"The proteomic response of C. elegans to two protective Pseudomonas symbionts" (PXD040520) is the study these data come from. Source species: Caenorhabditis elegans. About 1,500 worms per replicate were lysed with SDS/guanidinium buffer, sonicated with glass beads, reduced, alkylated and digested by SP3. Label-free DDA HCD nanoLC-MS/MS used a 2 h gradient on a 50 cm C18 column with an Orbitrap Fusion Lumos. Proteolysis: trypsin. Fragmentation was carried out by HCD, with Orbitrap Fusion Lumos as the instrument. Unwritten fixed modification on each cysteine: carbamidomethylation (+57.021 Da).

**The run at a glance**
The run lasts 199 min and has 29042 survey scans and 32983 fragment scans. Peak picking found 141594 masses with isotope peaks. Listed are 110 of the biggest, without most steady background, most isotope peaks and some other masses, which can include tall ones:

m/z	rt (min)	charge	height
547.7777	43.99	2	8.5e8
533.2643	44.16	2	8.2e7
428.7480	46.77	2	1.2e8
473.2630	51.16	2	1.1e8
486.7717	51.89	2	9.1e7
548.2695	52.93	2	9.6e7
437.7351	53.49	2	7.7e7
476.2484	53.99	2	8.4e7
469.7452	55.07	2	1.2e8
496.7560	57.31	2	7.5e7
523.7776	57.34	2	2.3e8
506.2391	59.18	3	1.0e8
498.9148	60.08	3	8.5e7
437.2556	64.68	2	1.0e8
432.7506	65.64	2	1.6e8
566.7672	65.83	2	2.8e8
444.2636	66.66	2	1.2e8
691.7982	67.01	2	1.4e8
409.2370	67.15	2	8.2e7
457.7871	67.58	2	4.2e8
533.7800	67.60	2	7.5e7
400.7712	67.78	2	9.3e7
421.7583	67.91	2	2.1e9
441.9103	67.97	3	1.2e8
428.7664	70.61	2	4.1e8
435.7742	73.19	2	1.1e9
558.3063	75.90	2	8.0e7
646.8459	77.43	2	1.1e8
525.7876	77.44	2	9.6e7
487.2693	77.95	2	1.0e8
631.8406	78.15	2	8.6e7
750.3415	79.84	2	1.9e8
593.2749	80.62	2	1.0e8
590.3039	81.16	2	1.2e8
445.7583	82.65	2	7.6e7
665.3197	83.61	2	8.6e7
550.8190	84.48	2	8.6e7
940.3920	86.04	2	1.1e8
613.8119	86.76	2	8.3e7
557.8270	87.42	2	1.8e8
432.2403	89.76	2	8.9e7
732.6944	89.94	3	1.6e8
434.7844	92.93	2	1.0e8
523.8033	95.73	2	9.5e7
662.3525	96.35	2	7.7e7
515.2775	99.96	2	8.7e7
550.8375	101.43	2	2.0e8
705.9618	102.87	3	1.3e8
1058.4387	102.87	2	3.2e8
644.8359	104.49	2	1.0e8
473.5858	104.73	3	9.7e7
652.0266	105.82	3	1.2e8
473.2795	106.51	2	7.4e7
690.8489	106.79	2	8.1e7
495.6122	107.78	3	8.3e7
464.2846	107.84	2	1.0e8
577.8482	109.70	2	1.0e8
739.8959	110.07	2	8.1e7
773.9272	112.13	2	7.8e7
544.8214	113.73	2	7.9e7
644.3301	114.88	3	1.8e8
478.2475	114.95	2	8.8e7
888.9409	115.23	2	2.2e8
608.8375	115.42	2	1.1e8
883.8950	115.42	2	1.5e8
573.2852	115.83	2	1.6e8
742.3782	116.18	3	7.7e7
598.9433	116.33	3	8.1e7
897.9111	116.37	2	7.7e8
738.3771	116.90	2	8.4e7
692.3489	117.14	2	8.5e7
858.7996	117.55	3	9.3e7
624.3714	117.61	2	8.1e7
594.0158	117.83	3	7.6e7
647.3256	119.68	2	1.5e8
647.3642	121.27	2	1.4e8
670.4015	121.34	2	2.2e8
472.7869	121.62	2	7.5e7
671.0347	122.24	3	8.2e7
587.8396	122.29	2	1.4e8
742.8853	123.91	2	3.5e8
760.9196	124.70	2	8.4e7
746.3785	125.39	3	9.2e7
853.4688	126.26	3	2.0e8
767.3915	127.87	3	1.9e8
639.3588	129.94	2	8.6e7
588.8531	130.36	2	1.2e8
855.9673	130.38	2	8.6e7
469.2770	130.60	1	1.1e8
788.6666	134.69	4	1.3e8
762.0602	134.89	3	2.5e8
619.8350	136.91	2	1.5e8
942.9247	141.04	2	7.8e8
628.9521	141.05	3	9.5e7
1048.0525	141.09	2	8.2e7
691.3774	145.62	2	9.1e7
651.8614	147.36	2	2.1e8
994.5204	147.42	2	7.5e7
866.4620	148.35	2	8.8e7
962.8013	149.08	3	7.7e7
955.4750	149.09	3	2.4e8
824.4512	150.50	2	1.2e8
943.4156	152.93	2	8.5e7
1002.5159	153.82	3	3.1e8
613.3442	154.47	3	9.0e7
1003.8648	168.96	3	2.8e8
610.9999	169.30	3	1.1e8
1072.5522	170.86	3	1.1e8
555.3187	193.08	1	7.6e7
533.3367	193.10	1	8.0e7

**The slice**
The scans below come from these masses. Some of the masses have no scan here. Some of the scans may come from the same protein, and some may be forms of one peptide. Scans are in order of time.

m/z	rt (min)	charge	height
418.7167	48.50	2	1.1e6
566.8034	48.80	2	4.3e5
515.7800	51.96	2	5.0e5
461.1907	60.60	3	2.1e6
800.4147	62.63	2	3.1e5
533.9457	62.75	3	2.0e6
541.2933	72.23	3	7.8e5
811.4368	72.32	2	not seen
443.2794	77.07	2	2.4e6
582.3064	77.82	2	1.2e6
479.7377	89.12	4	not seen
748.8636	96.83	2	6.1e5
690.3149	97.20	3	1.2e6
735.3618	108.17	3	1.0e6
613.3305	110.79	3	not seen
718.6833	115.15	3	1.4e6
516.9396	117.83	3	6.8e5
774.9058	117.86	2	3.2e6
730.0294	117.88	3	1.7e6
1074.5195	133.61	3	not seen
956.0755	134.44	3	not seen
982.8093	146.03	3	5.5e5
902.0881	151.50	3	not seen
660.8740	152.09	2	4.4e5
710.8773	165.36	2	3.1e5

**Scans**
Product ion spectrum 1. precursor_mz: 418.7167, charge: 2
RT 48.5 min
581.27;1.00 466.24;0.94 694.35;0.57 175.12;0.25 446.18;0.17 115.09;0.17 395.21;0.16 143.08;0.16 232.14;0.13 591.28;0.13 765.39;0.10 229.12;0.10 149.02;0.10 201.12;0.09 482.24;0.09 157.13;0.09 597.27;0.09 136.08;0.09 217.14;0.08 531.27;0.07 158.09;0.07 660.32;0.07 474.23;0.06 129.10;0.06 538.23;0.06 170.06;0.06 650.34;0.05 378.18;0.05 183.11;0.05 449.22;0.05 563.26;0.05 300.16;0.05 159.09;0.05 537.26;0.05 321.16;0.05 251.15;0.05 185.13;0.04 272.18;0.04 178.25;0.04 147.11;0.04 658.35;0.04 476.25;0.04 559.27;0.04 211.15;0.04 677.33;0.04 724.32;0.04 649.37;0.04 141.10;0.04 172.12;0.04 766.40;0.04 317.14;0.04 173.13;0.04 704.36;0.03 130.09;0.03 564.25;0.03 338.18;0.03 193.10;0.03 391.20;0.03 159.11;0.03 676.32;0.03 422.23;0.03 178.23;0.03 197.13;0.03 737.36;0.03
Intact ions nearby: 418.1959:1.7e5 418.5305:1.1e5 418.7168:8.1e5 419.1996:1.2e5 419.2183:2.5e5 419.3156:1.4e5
Annotation: 175.12 -> y1 | 338.18 -> y2 | 395.21 -> y3 | 466.24 -> y4 | 581.27 -> y5 | 694.35 -> y6 | 765.39 -> y7 | 143.08 -> b2 | 158.09 -> y1-NH3 | 321.16 -> y2-NH3 | 378.18 -> y3-NH3 | 449.22 -> y4-NH3 | 563.26 -> y5-H2O | 564.25 -> y5-NH3 | 677.33 -> y6-NH3 | 115.09 -> a2 | 157.13 -> int(AL-CO) | 185.13 -> int(AL) | 201.12 -> int(LD-CO) | 229.12 -> int(LD) | 300.16 -> int(ALD) | 136.08 -> imm. Y
Proposed peptide: AALDAGYR 99%
Protein: NADP-dependent oxidoreductase domain-containing protein (exc-15, Q22352)

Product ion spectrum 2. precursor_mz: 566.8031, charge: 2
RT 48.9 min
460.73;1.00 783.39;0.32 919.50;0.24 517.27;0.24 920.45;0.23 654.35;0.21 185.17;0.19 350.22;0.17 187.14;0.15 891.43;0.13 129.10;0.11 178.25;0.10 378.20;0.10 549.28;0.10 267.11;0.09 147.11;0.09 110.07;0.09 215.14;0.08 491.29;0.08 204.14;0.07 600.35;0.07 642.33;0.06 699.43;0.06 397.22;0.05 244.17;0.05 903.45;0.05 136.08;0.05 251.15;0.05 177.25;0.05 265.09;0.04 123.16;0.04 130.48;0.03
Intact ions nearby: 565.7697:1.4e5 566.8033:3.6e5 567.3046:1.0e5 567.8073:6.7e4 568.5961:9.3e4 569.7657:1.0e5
Annotation: 147.11 -> y1 | 204.14 -> y2 | 378.20 -> y4 | 491.29 -> y5 | 654.35 -> y6 | 783.39 -> y7 | 920.45 -> y8 | 460.73 -> y8²⁺ | 517.27 -> y9²⁺ | 350.22 -> b3 | 642.33 -> b5 | 129.10 -> y1-H2O | 185.17 -> a2 | 251.15 -> int(LH) | 267.11 -> int(HE) | 110.07 -> imm. H | 136.08 -> imm. Y
Proposed peptide: VLHEYISSGK 99%
Protein: NADP-dependent oxidoreductase domain-containing protein (exc-15, Q22352)

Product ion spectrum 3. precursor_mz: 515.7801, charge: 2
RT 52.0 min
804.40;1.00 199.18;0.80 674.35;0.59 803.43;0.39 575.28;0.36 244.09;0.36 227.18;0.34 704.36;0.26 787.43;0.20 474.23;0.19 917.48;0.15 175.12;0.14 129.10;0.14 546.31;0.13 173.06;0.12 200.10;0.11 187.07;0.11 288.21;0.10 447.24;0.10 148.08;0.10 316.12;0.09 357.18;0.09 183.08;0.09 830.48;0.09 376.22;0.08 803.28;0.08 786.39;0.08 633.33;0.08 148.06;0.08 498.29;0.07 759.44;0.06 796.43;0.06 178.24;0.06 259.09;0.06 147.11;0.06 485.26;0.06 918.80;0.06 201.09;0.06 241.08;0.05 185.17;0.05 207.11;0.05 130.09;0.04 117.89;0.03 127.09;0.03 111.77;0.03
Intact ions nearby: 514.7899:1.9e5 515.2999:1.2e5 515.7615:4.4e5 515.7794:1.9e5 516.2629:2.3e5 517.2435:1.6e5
Annotation: 175.12 -> y1 | 447.24 -> y4 | 546.31 -> y5 | 804.40 -> y7 | 917.48 -> y8 | 227.18 -> b2 | 485.26 -> b4 | 786.39 -> y7-H2O | 199.18 -> a2
Proposed peptide: IIEEVNTGR 99%
Protein: Arginase (argn-1, A0A1X7RC97)
Probable co-eluting peptide: DGAIVTPSDR/2 at m/z 515.76, with 173.06 -> b2 | 244.09 -> b3 | 474.23 -> y4 | 575.28 -> y5 | 674.35 -> y6

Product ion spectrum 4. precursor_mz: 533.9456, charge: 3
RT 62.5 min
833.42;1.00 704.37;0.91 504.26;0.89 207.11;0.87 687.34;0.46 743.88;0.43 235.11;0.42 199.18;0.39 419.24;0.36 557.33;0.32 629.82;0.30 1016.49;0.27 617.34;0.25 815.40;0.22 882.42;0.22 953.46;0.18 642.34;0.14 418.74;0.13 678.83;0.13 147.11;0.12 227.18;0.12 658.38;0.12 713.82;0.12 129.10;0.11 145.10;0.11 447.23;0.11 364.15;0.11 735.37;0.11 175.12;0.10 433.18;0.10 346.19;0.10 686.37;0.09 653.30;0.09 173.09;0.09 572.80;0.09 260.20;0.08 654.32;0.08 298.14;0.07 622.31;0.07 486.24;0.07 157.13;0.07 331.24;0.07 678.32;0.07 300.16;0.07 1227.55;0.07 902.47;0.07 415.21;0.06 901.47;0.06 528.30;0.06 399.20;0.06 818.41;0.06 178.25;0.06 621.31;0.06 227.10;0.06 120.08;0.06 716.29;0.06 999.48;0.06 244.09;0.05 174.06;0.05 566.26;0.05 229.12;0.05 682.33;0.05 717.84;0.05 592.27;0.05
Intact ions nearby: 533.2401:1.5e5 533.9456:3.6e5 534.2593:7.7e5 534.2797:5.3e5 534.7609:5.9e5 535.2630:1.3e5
Annotation: 147.11 -> y1 | 260.20 -> y2 | 331.24 -> y3 | 557.33 -> y5 | 658.38 -> y6 | 901.47 -> y8 | 1016.49 -> y9 | 572.80 -> y10²⁺ | 629.82 -> y11²⁺ | 687.34 -> y12²⁺ | 743.88 -> y13²⁺ | 227.18 -> b2 | 129.10 -> y1-H2O | 621.31 -> y11-NH3²⁺ | 678.83 -> y12-NH3²⁺ | 199.18 -> a2 | 298.14 -> int(PEA) | 902.47 -> y8 13C
Proposed peptide: ILDNKDNETPEAIK 99%
Protein: Heat shock protein hsp-6 (hsp-6, P11141)
Probable co-eluting peptide: SFESLGTGNR/2 at m/z 534.26, with 175.12 -> y1 | 235.11 -> b2 | 346.19 -> y3 | 364.15 -> b3 | 447.23 -> y4 | 504.26 -> y5 | 617.34 -> y6 | 704.37 -> y7 | 833.42 -> y8

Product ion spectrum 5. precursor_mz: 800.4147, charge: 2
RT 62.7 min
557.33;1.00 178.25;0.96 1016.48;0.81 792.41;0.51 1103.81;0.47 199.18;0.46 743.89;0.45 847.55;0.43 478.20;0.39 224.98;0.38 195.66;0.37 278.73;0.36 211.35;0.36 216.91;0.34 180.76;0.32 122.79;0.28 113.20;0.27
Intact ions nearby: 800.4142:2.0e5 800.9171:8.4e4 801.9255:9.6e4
Same neutral mass as scan 4, at another charge and at about the same time. Shared peaks include that scan's y5, y9 and y13²⁺.
Annotation: 557.33 -> y5 | 1016.48 -> y9 | 743.89 -> y13²⁺ | 199.18 -> a2
Proposed peptide: ILDNKDNETPEAIK 60%
Protein: Heat shock protein hsp-6 (hsp-6, P11141), if the peptide is right

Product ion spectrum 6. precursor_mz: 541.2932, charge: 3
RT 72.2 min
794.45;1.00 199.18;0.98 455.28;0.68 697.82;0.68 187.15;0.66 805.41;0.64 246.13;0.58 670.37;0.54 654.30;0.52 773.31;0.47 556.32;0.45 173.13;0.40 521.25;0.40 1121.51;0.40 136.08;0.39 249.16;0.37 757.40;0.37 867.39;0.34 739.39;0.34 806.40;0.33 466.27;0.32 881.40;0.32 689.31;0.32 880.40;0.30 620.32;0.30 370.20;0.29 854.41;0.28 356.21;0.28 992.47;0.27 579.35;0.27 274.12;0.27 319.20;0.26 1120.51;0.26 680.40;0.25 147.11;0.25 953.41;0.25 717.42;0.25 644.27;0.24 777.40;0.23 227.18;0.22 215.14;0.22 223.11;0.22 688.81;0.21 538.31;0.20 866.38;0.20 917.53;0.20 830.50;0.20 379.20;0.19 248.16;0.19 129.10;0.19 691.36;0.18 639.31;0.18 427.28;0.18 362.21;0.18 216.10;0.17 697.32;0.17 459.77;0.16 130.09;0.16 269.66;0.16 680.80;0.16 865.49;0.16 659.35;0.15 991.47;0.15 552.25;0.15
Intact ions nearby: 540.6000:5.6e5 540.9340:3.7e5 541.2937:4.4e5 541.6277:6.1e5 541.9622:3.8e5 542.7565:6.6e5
Annotation: 147.11 -> y1 | 248.16 -> y2 | 319.20 -> y3 | 466.27 -> y4 | 579.35 -> y5 | 680.40 -> y6 | 794.45 -> y7 | 356.21 -> b3 | 455.28 -> b4 | 556.32 -> b5 | 670.37 -> b6 | 757.40 -> b7 | 379.20 -> b7²⁺ | 129.10 -> y1-H2O | 130.09 -> y1-NH3 | 538.31 -> b5-H2O | 269.66 -> b5-H2O²⁺ | 739.39 -> b7-H2O | 370.20 -> b7-H2O²⁺ | 427.28 -> a4 | 362.21 -> int(TLF)
Proposed peptide: RQAVTNSANTLFATK 99%
Protein: Heat shock protein hsp-6 (hsp-6, P11141)

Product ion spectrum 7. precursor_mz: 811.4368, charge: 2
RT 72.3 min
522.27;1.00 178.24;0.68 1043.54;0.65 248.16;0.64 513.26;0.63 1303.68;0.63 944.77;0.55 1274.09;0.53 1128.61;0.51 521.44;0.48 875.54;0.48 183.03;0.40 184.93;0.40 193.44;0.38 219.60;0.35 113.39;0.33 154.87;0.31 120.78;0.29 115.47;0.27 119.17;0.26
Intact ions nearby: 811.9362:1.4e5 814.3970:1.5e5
Annotation: 248.16 -> y2 | 1043.54 -> b10 | 522.27 -> b10²⁺ | 1303.68 -> b12 | 513.26 -> b10-H2O²⁺
Proposed peptide: RQAVTNSANTLFATK 60%
Protein: Heat shock protein hsp-6 (hsp-6, P11141), if the peptide is right

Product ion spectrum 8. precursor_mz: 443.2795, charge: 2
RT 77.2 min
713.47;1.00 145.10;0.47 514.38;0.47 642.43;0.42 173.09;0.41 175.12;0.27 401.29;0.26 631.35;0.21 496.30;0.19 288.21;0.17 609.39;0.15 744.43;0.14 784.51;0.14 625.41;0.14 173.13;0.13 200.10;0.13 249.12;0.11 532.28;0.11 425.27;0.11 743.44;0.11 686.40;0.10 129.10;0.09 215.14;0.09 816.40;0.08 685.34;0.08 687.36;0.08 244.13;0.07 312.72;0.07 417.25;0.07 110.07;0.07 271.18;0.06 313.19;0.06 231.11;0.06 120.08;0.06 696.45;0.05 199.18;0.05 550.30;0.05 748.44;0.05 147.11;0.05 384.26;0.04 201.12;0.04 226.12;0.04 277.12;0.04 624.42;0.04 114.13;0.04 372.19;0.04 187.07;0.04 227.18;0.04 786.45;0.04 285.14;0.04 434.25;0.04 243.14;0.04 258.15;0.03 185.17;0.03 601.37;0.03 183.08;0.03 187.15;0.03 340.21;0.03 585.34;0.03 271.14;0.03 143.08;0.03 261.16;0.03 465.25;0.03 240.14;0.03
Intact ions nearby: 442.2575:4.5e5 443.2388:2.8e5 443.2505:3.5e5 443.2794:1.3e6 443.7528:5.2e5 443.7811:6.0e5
Annotation: 175.12 -> y1 | 288.21 -> y2 | 401.29 -> y3 | 514.38 -> y4 | 642.43 -> y5 | 713.47 -> y6 | 784.51 -> y7 | 173.09 -> b2 | 244.13 -> b3 | 372.19 -> b4 | 271.18 -> y2-NH3 | 384.26 -> y3-NH3 | 625.41 -> y5-NH3 | 696.45 -> y6-NH3 | 226.12 -> b3-H2O | 145.10 -> a2 | 143.08 -> int(AA) | 199.18 -> int(IL-CO) | 200.10 -> int(AQ) | 227.18 -> int(IL) | 271.14 -> int(AAQ) | 313.19 -> int(AQI)
Proposed peptide: TAAQILIR 99%
Protein: NADP-dependent oxidoreductase domain-containing protein (exc-15, Q22352)

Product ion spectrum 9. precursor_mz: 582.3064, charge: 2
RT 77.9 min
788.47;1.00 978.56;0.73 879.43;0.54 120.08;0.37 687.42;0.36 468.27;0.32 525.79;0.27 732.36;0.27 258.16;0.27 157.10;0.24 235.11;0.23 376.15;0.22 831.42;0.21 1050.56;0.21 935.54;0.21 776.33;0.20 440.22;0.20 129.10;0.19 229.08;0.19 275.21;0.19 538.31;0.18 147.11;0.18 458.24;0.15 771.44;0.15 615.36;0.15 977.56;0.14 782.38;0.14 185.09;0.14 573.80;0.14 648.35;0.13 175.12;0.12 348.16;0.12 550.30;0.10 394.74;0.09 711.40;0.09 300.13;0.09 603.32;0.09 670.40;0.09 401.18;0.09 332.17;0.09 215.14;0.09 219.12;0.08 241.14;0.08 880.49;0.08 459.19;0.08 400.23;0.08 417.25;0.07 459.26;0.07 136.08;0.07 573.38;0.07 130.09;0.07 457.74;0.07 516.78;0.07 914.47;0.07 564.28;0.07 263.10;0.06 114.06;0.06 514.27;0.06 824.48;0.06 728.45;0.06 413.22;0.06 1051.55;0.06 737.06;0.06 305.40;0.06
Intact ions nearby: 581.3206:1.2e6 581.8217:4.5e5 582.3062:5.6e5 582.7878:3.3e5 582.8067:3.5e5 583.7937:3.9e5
Annotation: 147.11 -> y1 | 275.21 -> y2 | 573.38 -> y5 | 687.42 -> y6 | 788.47 -> y7 | 394.74 -> y7²⁺ | 935.54 -> y8 | 468.27 -> y8²⁺ | 1050.56 -> y9 | 525.79 -> y9²⁺ | 114.06 -> b1 | 229.08 -> b2 | 376.15 -> b3 | 776.33 -> b7 | 129.10 -> y1-H2O | 130.09 -> y1-NH3 | 670.40 -> y6-NH3 | 771.44 -> y7-NH3 | 459.26 -> y8-H2O²⁺ | 516.78 -> y9-H2O²⁺ | 459.19 -> b4-H2O | 348.16 -> a3 | 573.80 -> prec-NH3²⁺ | 235.11 -> int(DF-CO) | 263.10 -> int(DF) | 300.13 -> int(NNA) | 401.18 -> int(TNNA) | 413.22 -> int(NNAL) | 120.08 -> imm. F
Proposed peptide: [+42.0106]-ADFTNNALKK 99%
Protein: Ras-related protein rab-6.1 (rab-6.1, P34213)

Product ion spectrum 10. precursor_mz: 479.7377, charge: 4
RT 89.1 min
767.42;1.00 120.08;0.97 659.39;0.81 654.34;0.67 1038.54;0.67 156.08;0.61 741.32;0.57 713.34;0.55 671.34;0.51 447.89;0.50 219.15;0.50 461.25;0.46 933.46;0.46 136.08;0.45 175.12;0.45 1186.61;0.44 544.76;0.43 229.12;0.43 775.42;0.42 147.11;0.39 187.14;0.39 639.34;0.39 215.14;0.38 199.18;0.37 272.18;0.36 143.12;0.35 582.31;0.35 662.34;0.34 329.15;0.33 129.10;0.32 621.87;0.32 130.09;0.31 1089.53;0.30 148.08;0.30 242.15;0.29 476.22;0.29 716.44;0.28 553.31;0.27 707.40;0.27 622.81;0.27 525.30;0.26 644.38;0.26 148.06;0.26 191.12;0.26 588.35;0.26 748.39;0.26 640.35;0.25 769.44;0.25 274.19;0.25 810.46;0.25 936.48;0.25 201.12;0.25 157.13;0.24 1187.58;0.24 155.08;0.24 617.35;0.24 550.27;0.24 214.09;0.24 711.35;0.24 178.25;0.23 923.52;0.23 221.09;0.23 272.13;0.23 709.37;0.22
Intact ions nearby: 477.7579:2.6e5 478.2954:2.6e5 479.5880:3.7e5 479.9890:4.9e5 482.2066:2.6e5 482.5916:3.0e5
Annotation: 156.08 -> y1 | 544.76 -> y9²⁺ | 1187.58 -> y10 | 622.81 -> y11²⁺ | 671.34 -> y12²⁺ | 447.89 -> y12³⁺ | 329.15 -> b3 | 476.22 -> b4 | 662.34 -> y12-H2O²⁺ | 654.34 -> b6-H2O | 711.35 -> b7-H2O | 120.08 -> imm. F
Proposed peptide: AEQFVPGVGFEADREKH 90%
Protein: Cytochrome c oxidase subunit 6A, mitochondrial (cox-6A, Q20779)

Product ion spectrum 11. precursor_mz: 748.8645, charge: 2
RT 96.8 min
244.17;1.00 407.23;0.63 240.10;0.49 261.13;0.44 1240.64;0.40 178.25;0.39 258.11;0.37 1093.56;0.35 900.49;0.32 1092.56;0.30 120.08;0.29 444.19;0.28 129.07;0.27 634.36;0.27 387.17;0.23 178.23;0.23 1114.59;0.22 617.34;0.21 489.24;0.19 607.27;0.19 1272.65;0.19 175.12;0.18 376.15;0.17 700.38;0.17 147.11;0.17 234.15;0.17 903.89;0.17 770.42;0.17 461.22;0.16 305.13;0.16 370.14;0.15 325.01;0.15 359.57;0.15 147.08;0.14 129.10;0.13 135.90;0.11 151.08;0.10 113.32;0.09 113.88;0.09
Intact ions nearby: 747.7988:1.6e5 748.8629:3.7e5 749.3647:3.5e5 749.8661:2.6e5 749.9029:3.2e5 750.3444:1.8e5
Annotation: 147.11 -> y1 | 244.17 -> y2 | 407.23 -> y3 | 634.36 -> y5 | 1092.56 -> y9 | 258.11 -> b2 | 129.10 -> y1-H2O | 617.34 -> y5-NH3 | 240.10 -> b2-H2O | 387.17 -> b3-H2O | 444.19 -> b4-H2O | 120.08 -> imm. F | 1093.56 -> y9 13C
Proposed peptide: EQFGCQIQVYPK 99%
Protein: K Homology domain-containing protein (nova-1, A0A4V0ILI5)

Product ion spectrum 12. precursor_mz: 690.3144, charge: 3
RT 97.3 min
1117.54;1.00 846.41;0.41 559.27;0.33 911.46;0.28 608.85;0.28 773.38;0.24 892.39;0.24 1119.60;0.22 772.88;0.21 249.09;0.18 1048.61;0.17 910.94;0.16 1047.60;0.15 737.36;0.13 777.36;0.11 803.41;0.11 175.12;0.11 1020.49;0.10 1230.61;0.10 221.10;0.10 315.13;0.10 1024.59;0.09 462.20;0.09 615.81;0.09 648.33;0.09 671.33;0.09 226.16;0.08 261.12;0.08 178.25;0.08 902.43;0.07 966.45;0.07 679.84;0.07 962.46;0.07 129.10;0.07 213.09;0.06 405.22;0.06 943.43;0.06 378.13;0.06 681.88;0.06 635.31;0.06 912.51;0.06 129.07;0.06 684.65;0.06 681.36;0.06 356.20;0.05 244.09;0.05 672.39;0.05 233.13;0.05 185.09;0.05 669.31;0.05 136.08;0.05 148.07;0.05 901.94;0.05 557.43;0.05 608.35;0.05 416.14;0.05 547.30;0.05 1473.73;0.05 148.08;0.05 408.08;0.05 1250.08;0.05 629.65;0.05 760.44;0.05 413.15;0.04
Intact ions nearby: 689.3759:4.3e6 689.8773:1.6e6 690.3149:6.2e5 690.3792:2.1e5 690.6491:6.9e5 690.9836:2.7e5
Annotation: 175.12 -> y1 | 648.33 -> y5 | 777.36 -> y6 | 892.39 -> y7 | 1020.49 -> y8 | 1117.54 -> y9 | 559.27 -> y9²⁺ | 1230.61 -> y10 | 615.81 -> y10²⁺ | 679.84 -> y11²⁺ | 737.36 -> y12²⁺ | 772.88 -> y13²⁺ | 846.41 -> y14²⁺ | 910.94 -> y15²⁺ | 249.09 -> b2 | 378.13 -> b3 | 671.33 -> y11-NH3²⁺ | 901.94 -> y15-H2O²⁺ | 902.43 -> y15-NH3²⁺ | 185.09 -> b2-CH4SO | 221.10 -> a2 | 684.65 -> prec-NH3³⁺ | 226.16 -> int(PK) | 244.09 -> int(DQ) | 315.13 -> int(ADQ) | 462.20 -> int(FADQ) | 773.38 -> y13²⁺ 13C
Proposed peptide: M[+15.9949]TEFADQLPKDECEALR 99%
Protein: Heat shock protein hsp-6 (hsp-6, P11141)

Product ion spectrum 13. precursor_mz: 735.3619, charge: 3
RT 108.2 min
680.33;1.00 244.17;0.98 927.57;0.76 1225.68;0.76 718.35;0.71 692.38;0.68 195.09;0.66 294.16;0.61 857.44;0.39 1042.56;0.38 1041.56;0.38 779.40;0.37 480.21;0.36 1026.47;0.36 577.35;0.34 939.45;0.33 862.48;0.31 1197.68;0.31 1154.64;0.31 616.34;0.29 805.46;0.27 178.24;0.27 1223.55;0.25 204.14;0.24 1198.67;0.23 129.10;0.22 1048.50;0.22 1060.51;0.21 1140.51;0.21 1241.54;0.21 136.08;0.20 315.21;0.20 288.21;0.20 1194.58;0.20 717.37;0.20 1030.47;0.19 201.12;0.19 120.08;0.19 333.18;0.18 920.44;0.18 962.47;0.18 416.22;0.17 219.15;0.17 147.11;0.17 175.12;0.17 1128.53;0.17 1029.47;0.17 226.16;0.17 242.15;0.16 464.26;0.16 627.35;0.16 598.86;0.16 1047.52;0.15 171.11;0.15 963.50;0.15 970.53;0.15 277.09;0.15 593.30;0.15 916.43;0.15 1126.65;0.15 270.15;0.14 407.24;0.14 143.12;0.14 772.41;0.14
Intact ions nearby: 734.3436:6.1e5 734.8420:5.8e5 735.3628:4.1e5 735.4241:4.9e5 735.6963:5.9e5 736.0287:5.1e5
Annotation: 147.11 -> y1 | 204.14 -> y2 | 333.18 -> y3 | 480.21 -> y4 | 593.30 -> y5 | 680.33 -> y6 | 779.40 -> y7 | 1026.47 -> y9 | 1140.51 -> y10 | 1241.54 -> y11 | 195.09 -> b2 | 294.16 -> b3 | 407.24 -> b4 | 464.26 -> b5 | 577.35 -> b6 | 692.38 -> b7 | 805.46 -> b8 | 862.48 -> b9 | 129.10 -> y1-H2O | 416.22 -> y4-CH4SO | 616.34 -> y6-CH4SO | 962.47 -> y9-CH4SO | 1223.55 -> y11-H2O
Proposed peptide: GHVIGIDLGTTNSCVSIM[+15.9949]EGK 99%
Protein: Heat shock protein hsp-6 (hsp-6, P11141)

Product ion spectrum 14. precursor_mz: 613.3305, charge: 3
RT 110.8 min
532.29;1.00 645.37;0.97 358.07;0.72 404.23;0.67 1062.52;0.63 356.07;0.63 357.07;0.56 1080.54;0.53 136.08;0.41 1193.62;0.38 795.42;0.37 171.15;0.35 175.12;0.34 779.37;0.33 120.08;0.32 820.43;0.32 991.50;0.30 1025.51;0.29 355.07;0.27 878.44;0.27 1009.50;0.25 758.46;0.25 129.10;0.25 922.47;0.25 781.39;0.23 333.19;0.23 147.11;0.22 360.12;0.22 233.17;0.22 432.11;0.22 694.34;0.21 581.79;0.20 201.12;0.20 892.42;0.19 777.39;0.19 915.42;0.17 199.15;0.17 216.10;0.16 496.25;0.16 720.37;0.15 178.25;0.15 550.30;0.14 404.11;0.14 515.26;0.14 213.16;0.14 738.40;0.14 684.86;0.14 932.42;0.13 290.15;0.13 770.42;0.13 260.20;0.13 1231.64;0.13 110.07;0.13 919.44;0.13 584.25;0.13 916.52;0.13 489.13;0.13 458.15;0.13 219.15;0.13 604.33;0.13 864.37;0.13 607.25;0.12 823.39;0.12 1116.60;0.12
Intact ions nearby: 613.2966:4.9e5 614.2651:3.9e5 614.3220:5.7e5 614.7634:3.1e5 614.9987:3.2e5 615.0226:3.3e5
Annotation: 175.12 -> y1 | 333.19 -> y3 | 404.23 -> y4 | 532.29 -> y5 | 645.37 -> y6 | 758.46 -> y7 | 916.52 -> y9 | 1116.60 -> y11 | 1231.64 -> y12 | 684.86 -> y13²⁺ | 720.37 -> y14²⁺ | 820.43 -> y16²⁺ | 199.15 -> b2 | 922.47 -> b9 | 1009.50 -> b10 | 1080.54 -> b11 | 1193.62 -> b12 | 515.26 -> y5-NH3 | 991.50 -> b10-H2O | 496.25 -> b10-H2O²⁺ | 1062.52 -> b11-H2O | 171.15 -> a2 | 201.12 -> int(VT) | 110.07 -> imm. H
Proposed peptide: VVTVAHDEASALLQAASR 99%
Protein: K Homology domain-containing protein (nova-1, A0A4V0ILI5)

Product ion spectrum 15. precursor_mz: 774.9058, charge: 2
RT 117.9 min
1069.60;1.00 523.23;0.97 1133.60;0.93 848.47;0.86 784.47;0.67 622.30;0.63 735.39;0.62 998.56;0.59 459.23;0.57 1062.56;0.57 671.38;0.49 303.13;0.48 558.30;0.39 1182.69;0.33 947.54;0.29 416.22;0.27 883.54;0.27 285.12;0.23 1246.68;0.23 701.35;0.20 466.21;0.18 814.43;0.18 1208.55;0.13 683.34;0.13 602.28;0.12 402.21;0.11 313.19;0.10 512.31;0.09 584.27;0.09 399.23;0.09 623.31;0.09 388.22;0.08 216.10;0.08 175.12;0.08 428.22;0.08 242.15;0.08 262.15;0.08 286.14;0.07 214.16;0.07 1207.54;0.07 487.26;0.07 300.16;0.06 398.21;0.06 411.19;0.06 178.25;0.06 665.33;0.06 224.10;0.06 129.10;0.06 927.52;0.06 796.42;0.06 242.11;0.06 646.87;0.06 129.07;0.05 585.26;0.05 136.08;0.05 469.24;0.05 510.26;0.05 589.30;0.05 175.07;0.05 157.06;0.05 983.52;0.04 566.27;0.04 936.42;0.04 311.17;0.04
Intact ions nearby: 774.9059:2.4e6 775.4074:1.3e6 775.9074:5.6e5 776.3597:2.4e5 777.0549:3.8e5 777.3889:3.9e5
Annotation: 175.12 -> y1 | 262.15 -> y2 | 466.21 -> y4 | 523.23 -> y5 | 622.30 -> y6 | 735.39 -> y7 | 848.47 -> y8 | 947.54 -> y9 | 1062.56 -> y10 | 1133.60 -> y11 | 1246.68 -> y12 | 175.07 -> b2 | 303.13 -> b3 | 416.22 -> b4 | 487.26 -> b5 | 602.28 -> b6 | 701.35 -> b7 | 814.43 -> b8 | 927.52 -> b9 | 402.21 -> y4-CH4SO | 459.23 -> y5-CH4SO | 671.38 -> y7-CH4SO | 784.47 -> y8-CH4SO | 883.54 -> y9-CH4SO | 998.56 -> y10-CH4SO | 1069.60 -> y11-CH4SO | 558.30 -> y11-H2O²⁺ | 1182.69 -> y12-CH4SO | 157.06 -> b2-H2O | 285.12 -> b3-H2O | 398.21 -> b4-H2O | 469.24 -> b5-H2O | 584.27 -> b6-H2O | 585.26 -> b6-NH3 | 683.34 -> b7-H2O | 796.42 -> b8-H2O | 388.22 -> a4 | 214.16 -> int(QI-CO) | 216.10 -> int(SQ) | 242.15 -> int(QI) | 286.14 -> int(ADV) | 300.16 -> int(IAD) | 313.19 -> int(QIA) | 399.23 -> int(IADV) | 428.22 -> int(QIAD)
Proposed peptide: SSQIADVLLVGGM[+15.9949]SR 99%
Protein: Heat shock protein hsp-6 (hsp-6, P11141)

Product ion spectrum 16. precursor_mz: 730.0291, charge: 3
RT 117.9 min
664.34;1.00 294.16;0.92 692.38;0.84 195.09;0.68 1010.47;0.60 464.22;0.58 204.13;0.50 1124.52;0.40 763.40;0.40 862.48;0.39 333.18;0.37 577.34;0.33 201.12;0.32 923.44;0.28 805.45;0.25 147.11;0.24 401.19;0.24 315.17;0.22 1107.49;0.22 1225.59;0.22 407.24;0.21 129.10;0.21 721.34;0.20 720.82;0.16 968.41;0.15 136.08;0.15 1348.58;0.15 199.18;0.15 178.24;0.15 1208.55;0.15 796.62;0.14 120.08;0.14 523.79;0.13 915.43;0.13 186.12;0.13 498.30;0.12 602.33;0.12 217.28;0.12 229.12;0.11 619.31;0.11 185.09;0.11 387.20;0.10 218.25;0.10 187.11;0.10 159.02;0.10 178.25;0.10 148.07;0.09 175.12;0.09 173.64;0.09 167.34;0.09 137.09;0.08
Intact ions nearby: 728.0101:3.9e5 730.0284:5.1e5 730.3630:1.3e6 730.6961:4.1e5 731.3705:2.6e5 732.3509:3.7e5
Compared with scan 13, the neutral mass is about 16.00 Da lighter. Shared peaks include that scan's b3, b4, b7, b8, b9, y1, y2 and y3. Moved by the same mass: that scan's y4 to 464.22, y6 to 664.34, y7 to 763.40, y9 to 1010.47, y10 to 1124.52.
Annotation: 147.11 -> y1 | 204.13 -> y2 | 333.18 -> y3 | 464.22 -> y4 | 664.34 -> y6 | 763.40 -> y7 | 923.44 -> y8 | 1010.47 -> y9 | 1124.52 -> y10 | 195.09 -> b2 | 294.16 -> b3 | 407.24 -> b4 | 692.38 -> b7 | 805.45 -> b8 | 862.48 -> b9 | 129.10 -> y1-H2O | 186.12 -> y2-H2O | 187.11 -> y2-NH3 | 315.17 -> y3-H2O | 1107.49 -> y10-NH3 | 523.79 -> b11-H2O²⁺ | 201.12 -> int(SI) | 229.12 -> int(ID)
Proposed peptide: GHVIGIDLGTTNSCVSIMEGK 99%
Protein: Heat shock protein hsp-6 (hsp-6, P11141)

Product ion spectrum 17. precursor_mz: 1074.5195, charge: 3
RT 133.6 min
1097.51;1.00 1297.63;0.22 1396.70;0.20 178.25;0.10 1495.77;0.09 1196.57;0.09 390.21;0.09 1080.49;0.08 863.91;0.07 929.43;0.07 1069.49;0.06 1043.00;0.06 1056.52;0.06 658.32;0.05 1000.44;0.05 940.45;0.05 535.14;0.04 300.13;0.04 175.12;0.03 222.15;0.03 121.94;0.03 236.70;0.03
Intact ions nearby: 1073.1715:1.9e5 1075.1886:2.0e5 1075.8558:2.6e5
Annotation: 175.12 -> y1 | 390.21 -> y3 | 929.43 -> y7 | 1000.44 -> y8 | 1097.51 -> y9 | 1196.57 -> y10 | 1297.63 -> y11 | 1396.70 -> y12 | 1495.77 -> y13 | 1069.49 -> b9 | 863.91 -> b16²⁺ | 1080.49 -> y9-NH3 | 300.13 -> int(NNA)
Proposed peptide: M[+15.9949]KETAESYLGTTVNNAVVTVPAYFNDSQR 90%
Protein: Heat shock protein hsp-6 (hsp-6, P11141)

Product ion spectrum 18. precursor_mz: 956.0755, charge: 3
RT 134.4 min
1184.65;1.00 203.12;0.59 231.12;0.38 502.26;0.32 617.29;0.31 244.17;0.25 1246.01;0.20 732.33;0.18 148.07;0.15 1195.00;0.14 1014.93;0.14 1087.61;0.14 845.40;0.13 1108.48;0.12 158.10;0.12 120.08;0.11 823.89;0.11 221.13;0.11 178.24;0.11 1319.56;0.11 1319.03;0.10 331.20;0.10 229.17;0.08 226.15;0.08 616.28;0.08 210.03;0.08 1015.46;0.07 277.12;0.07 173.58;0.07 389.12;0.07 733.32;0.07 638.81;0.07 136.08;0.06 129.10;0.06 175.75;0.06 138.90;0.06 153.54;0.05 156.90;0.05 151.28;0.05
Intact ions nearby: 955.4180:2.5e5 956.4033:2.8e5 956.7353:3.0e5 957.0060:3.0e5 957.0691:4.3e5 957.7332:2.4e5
Annotation: -
Proposed peptide: unassigned

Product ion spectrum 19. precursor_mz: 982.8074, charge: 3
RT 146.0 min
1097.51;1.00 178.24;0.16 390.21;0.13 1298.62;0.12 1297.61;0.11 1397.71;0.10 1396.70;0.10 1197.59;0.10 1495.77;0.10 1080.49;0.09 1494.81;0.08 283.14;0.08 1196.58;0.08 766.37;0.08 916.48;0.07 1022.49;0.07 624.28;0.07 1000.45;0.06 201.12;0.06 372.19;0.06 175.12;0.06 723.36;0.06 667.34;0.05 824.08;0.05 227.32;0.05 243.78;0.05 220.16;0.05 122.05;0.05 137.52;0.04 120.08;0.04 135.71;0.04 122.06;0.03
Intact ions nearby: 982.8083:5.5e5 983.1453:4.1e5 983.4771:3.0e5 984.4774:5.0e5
Compared with scan 17, this peptide measures about 275.14 Da lighter. Recurring here: that scan's y1, y3, y8, y9, y10, y11, y12 and y13.
Annotation: 175.12 -> y1 | 390.21 -> y3 | 766.37 -> y6 | 1000.45 -> y8 | 1097.51 -> y9 | 1196.58 -> y10 | 1297.61 -> y11 | 1396.70 -> y12 | 1495.77 -> y13 | 1080.49 -> y9-NH3 | 201.12 -> int(TV) | 120.08 -> imm. F | 1197.59 -> y10 13C | 1298.62 -> y11 13C | 1397.71 -> y12 13C
Proposed peptide: ETAESYLGTTVNNAVVTVPAYFNDSQR 90%
Protein: Heat shock protein hsp-6 (hsp-6, P11141)

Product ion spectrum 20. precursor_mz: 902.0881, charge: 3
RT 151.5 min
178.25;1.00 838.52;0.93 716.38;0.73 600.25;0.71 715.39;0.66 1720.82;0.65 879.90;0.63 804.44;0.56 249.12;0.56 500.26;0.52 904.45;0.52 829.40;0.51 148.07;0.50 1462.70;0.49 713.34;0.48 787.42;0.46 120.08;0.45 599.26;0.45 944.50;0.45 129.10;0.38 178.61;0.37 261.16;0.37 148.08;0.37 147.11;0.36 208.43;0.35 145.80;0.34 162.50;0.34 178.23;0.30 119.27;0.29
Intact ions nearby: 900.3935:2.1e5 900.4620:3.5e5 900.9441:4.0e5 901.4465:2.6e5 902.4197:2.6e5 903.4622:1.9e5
Annotation: -
Proposed peptide: no confident match

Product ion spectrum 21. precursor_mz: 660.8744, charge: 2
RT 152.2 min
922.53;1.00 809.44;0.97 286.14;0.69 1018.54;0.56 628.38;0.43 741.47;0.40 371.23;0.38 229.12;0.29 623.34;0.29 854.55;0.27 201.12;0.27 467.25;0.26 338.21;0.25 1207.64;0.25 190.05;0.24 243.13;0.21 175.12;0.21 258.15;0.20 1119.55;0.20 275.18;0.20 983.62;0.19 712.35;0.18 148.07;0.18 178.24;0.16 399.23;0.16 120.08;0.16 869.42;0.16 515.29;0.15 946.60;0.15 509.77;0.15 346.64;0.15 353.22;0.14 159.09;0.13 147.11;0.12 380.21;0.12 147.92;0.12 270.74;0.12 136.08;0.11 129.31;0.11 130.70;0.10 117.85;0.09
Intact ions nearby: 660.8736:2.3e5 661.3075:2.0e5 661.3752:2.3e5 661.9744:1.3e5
Annotation: 147.11 -> y1 | 623.34 -> y5 | 809.44 -> y7 | 922.53 -> y8 | 1207.64 -> y11 | 229.12 -> b2 | 286.14 -> b3 | 399.23 -> b4 | 201.12 -> a2 | 258.15 -> a3 | 371.23 -> a4 | 120.08 -> imm. F
Proposed peptide: LDGILSVTDFIK 99%
Protein: CBS domain-containing protein (aakg-2, O02168)

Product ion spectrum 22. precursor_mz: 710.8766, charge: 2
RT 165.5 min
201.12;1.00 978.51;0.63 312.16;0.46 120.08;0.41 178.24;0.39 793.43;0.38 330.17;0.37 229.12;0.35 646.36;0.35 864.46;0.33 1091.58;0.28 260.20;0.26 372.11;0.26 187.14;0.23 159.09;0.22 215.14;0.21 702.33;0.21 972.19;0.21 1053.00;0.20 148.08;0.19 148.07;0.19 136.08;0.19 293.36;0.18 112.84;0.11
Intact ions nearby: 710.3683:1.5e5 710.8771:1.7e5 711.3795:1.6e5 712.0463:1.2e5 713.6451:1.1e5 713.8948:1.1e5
Annotation: 260.20 -> y2 | 646.36 -> y5 | 793.43 -> y6 | 864.46 -> y7 | 978.51 -> y8 | 1091.58 -> y9 | 229.12 -> b2 | 330.17 -> b3 | 312.16 -> b3-H2O | 201.12 -> a2 | 187.14 -> int(LT-CO) | 215.14 -> int(LT) | 120.08 -> imm. F | 159.09 -> imm. W
Proposed peptide: DLTLNAFEAWLK 99%
Protein: Twinfilin (twf-2, Q20173)

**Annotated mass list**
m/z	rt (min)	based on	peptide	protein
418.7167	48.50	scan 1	AALDAGYR	exc-15
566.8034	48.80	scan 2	VLHEYISSGK	exc-15
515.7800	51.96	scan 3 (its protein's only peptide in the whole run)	IIEEVNTGR	argn-1 (rests on one peptide)
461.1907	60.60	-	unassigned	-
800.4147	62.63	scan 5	ILDNKDNETPEAIK (uncertain)	hsp-6, if the peptide is right
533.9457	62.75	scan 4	ILDNKDNETPEAIK	hsp-6
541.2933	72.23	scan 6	RQAVTNSANTLFATK	hsp-6
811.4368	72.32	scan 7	RQAVTNSANTLFATK (uncertain)	hsp-6, if the peptide is right
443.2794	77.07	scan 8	TAAQILIR	exc-15
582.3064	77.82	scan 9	[+42.0106]-ADFTNNALKK	rab-6.1
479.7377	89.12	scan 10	AEQFVPGVGFEADREKH	cox-6A
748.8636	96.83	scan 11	EQFGCQIQVYPK	nova-1
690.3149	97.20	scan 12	M[+15.9949]TEFADQLPKDECEALR	hsp-6
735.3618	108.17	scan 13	GHVIGIDLGTTNSCVSIM[+15.9949]EGK	hsp-6
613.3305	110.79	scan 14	VVTVAHDEASALLQAASR	nova-1
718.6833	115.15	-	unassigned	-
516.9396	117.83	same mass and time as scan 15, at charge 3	SSQIADVLLVGGM[+15.9949]SR	hsp-6
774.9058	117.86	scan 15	SSQIADVLLVGGM[+15.9949]SR	hsp-6
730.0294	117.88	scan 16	GHVIGIDLGTTNSCVSIMEGK	hsp-6
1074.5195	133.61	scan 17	M[+15.9949]KETAESYLGTTVNNAVVTVPAYFNDSQR	hsp-6
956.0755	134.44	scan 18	unassigned	-
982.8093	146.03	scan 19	ETAESYLGTTVNNAVVTVPAYFNDSQR	hsp-6
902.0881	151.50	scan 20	unassigned	-
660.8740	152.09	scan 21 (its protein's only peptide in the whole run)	LDGILSVTDFIK	aakg-2 (rests on one peptide)
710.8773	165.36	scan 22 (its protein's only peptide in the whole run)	DLTLNAFEAWLK	twf-2 (rests on one peptide)

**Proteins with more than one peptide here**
- Scans 1, 2 and 8: 3 peptides of NADP-dependent oxidoreductase domain-containing protein (exc-15, Q22352). These scans cover residues 36-43, 60-69 and 249-256 of its 333 residues.
- Scans 4, 6, 12, 13, 15, 16, 17 and 19: 7 peptides of Heat shock protein hsp-6 (hsp-6, P11141). These scans cover residues 31-51, 85-99, 152-180, 356-370, 575-591 and 600-613 of its 657 residues. Scans 5 and 7 may belong here too.
- Scans 11 and 14: 2 peptides of K Homology domain-containing protein (nova-1, A0A4V0ILI5). These scans cover residues 165-176 and 189-206 of its 417 residues.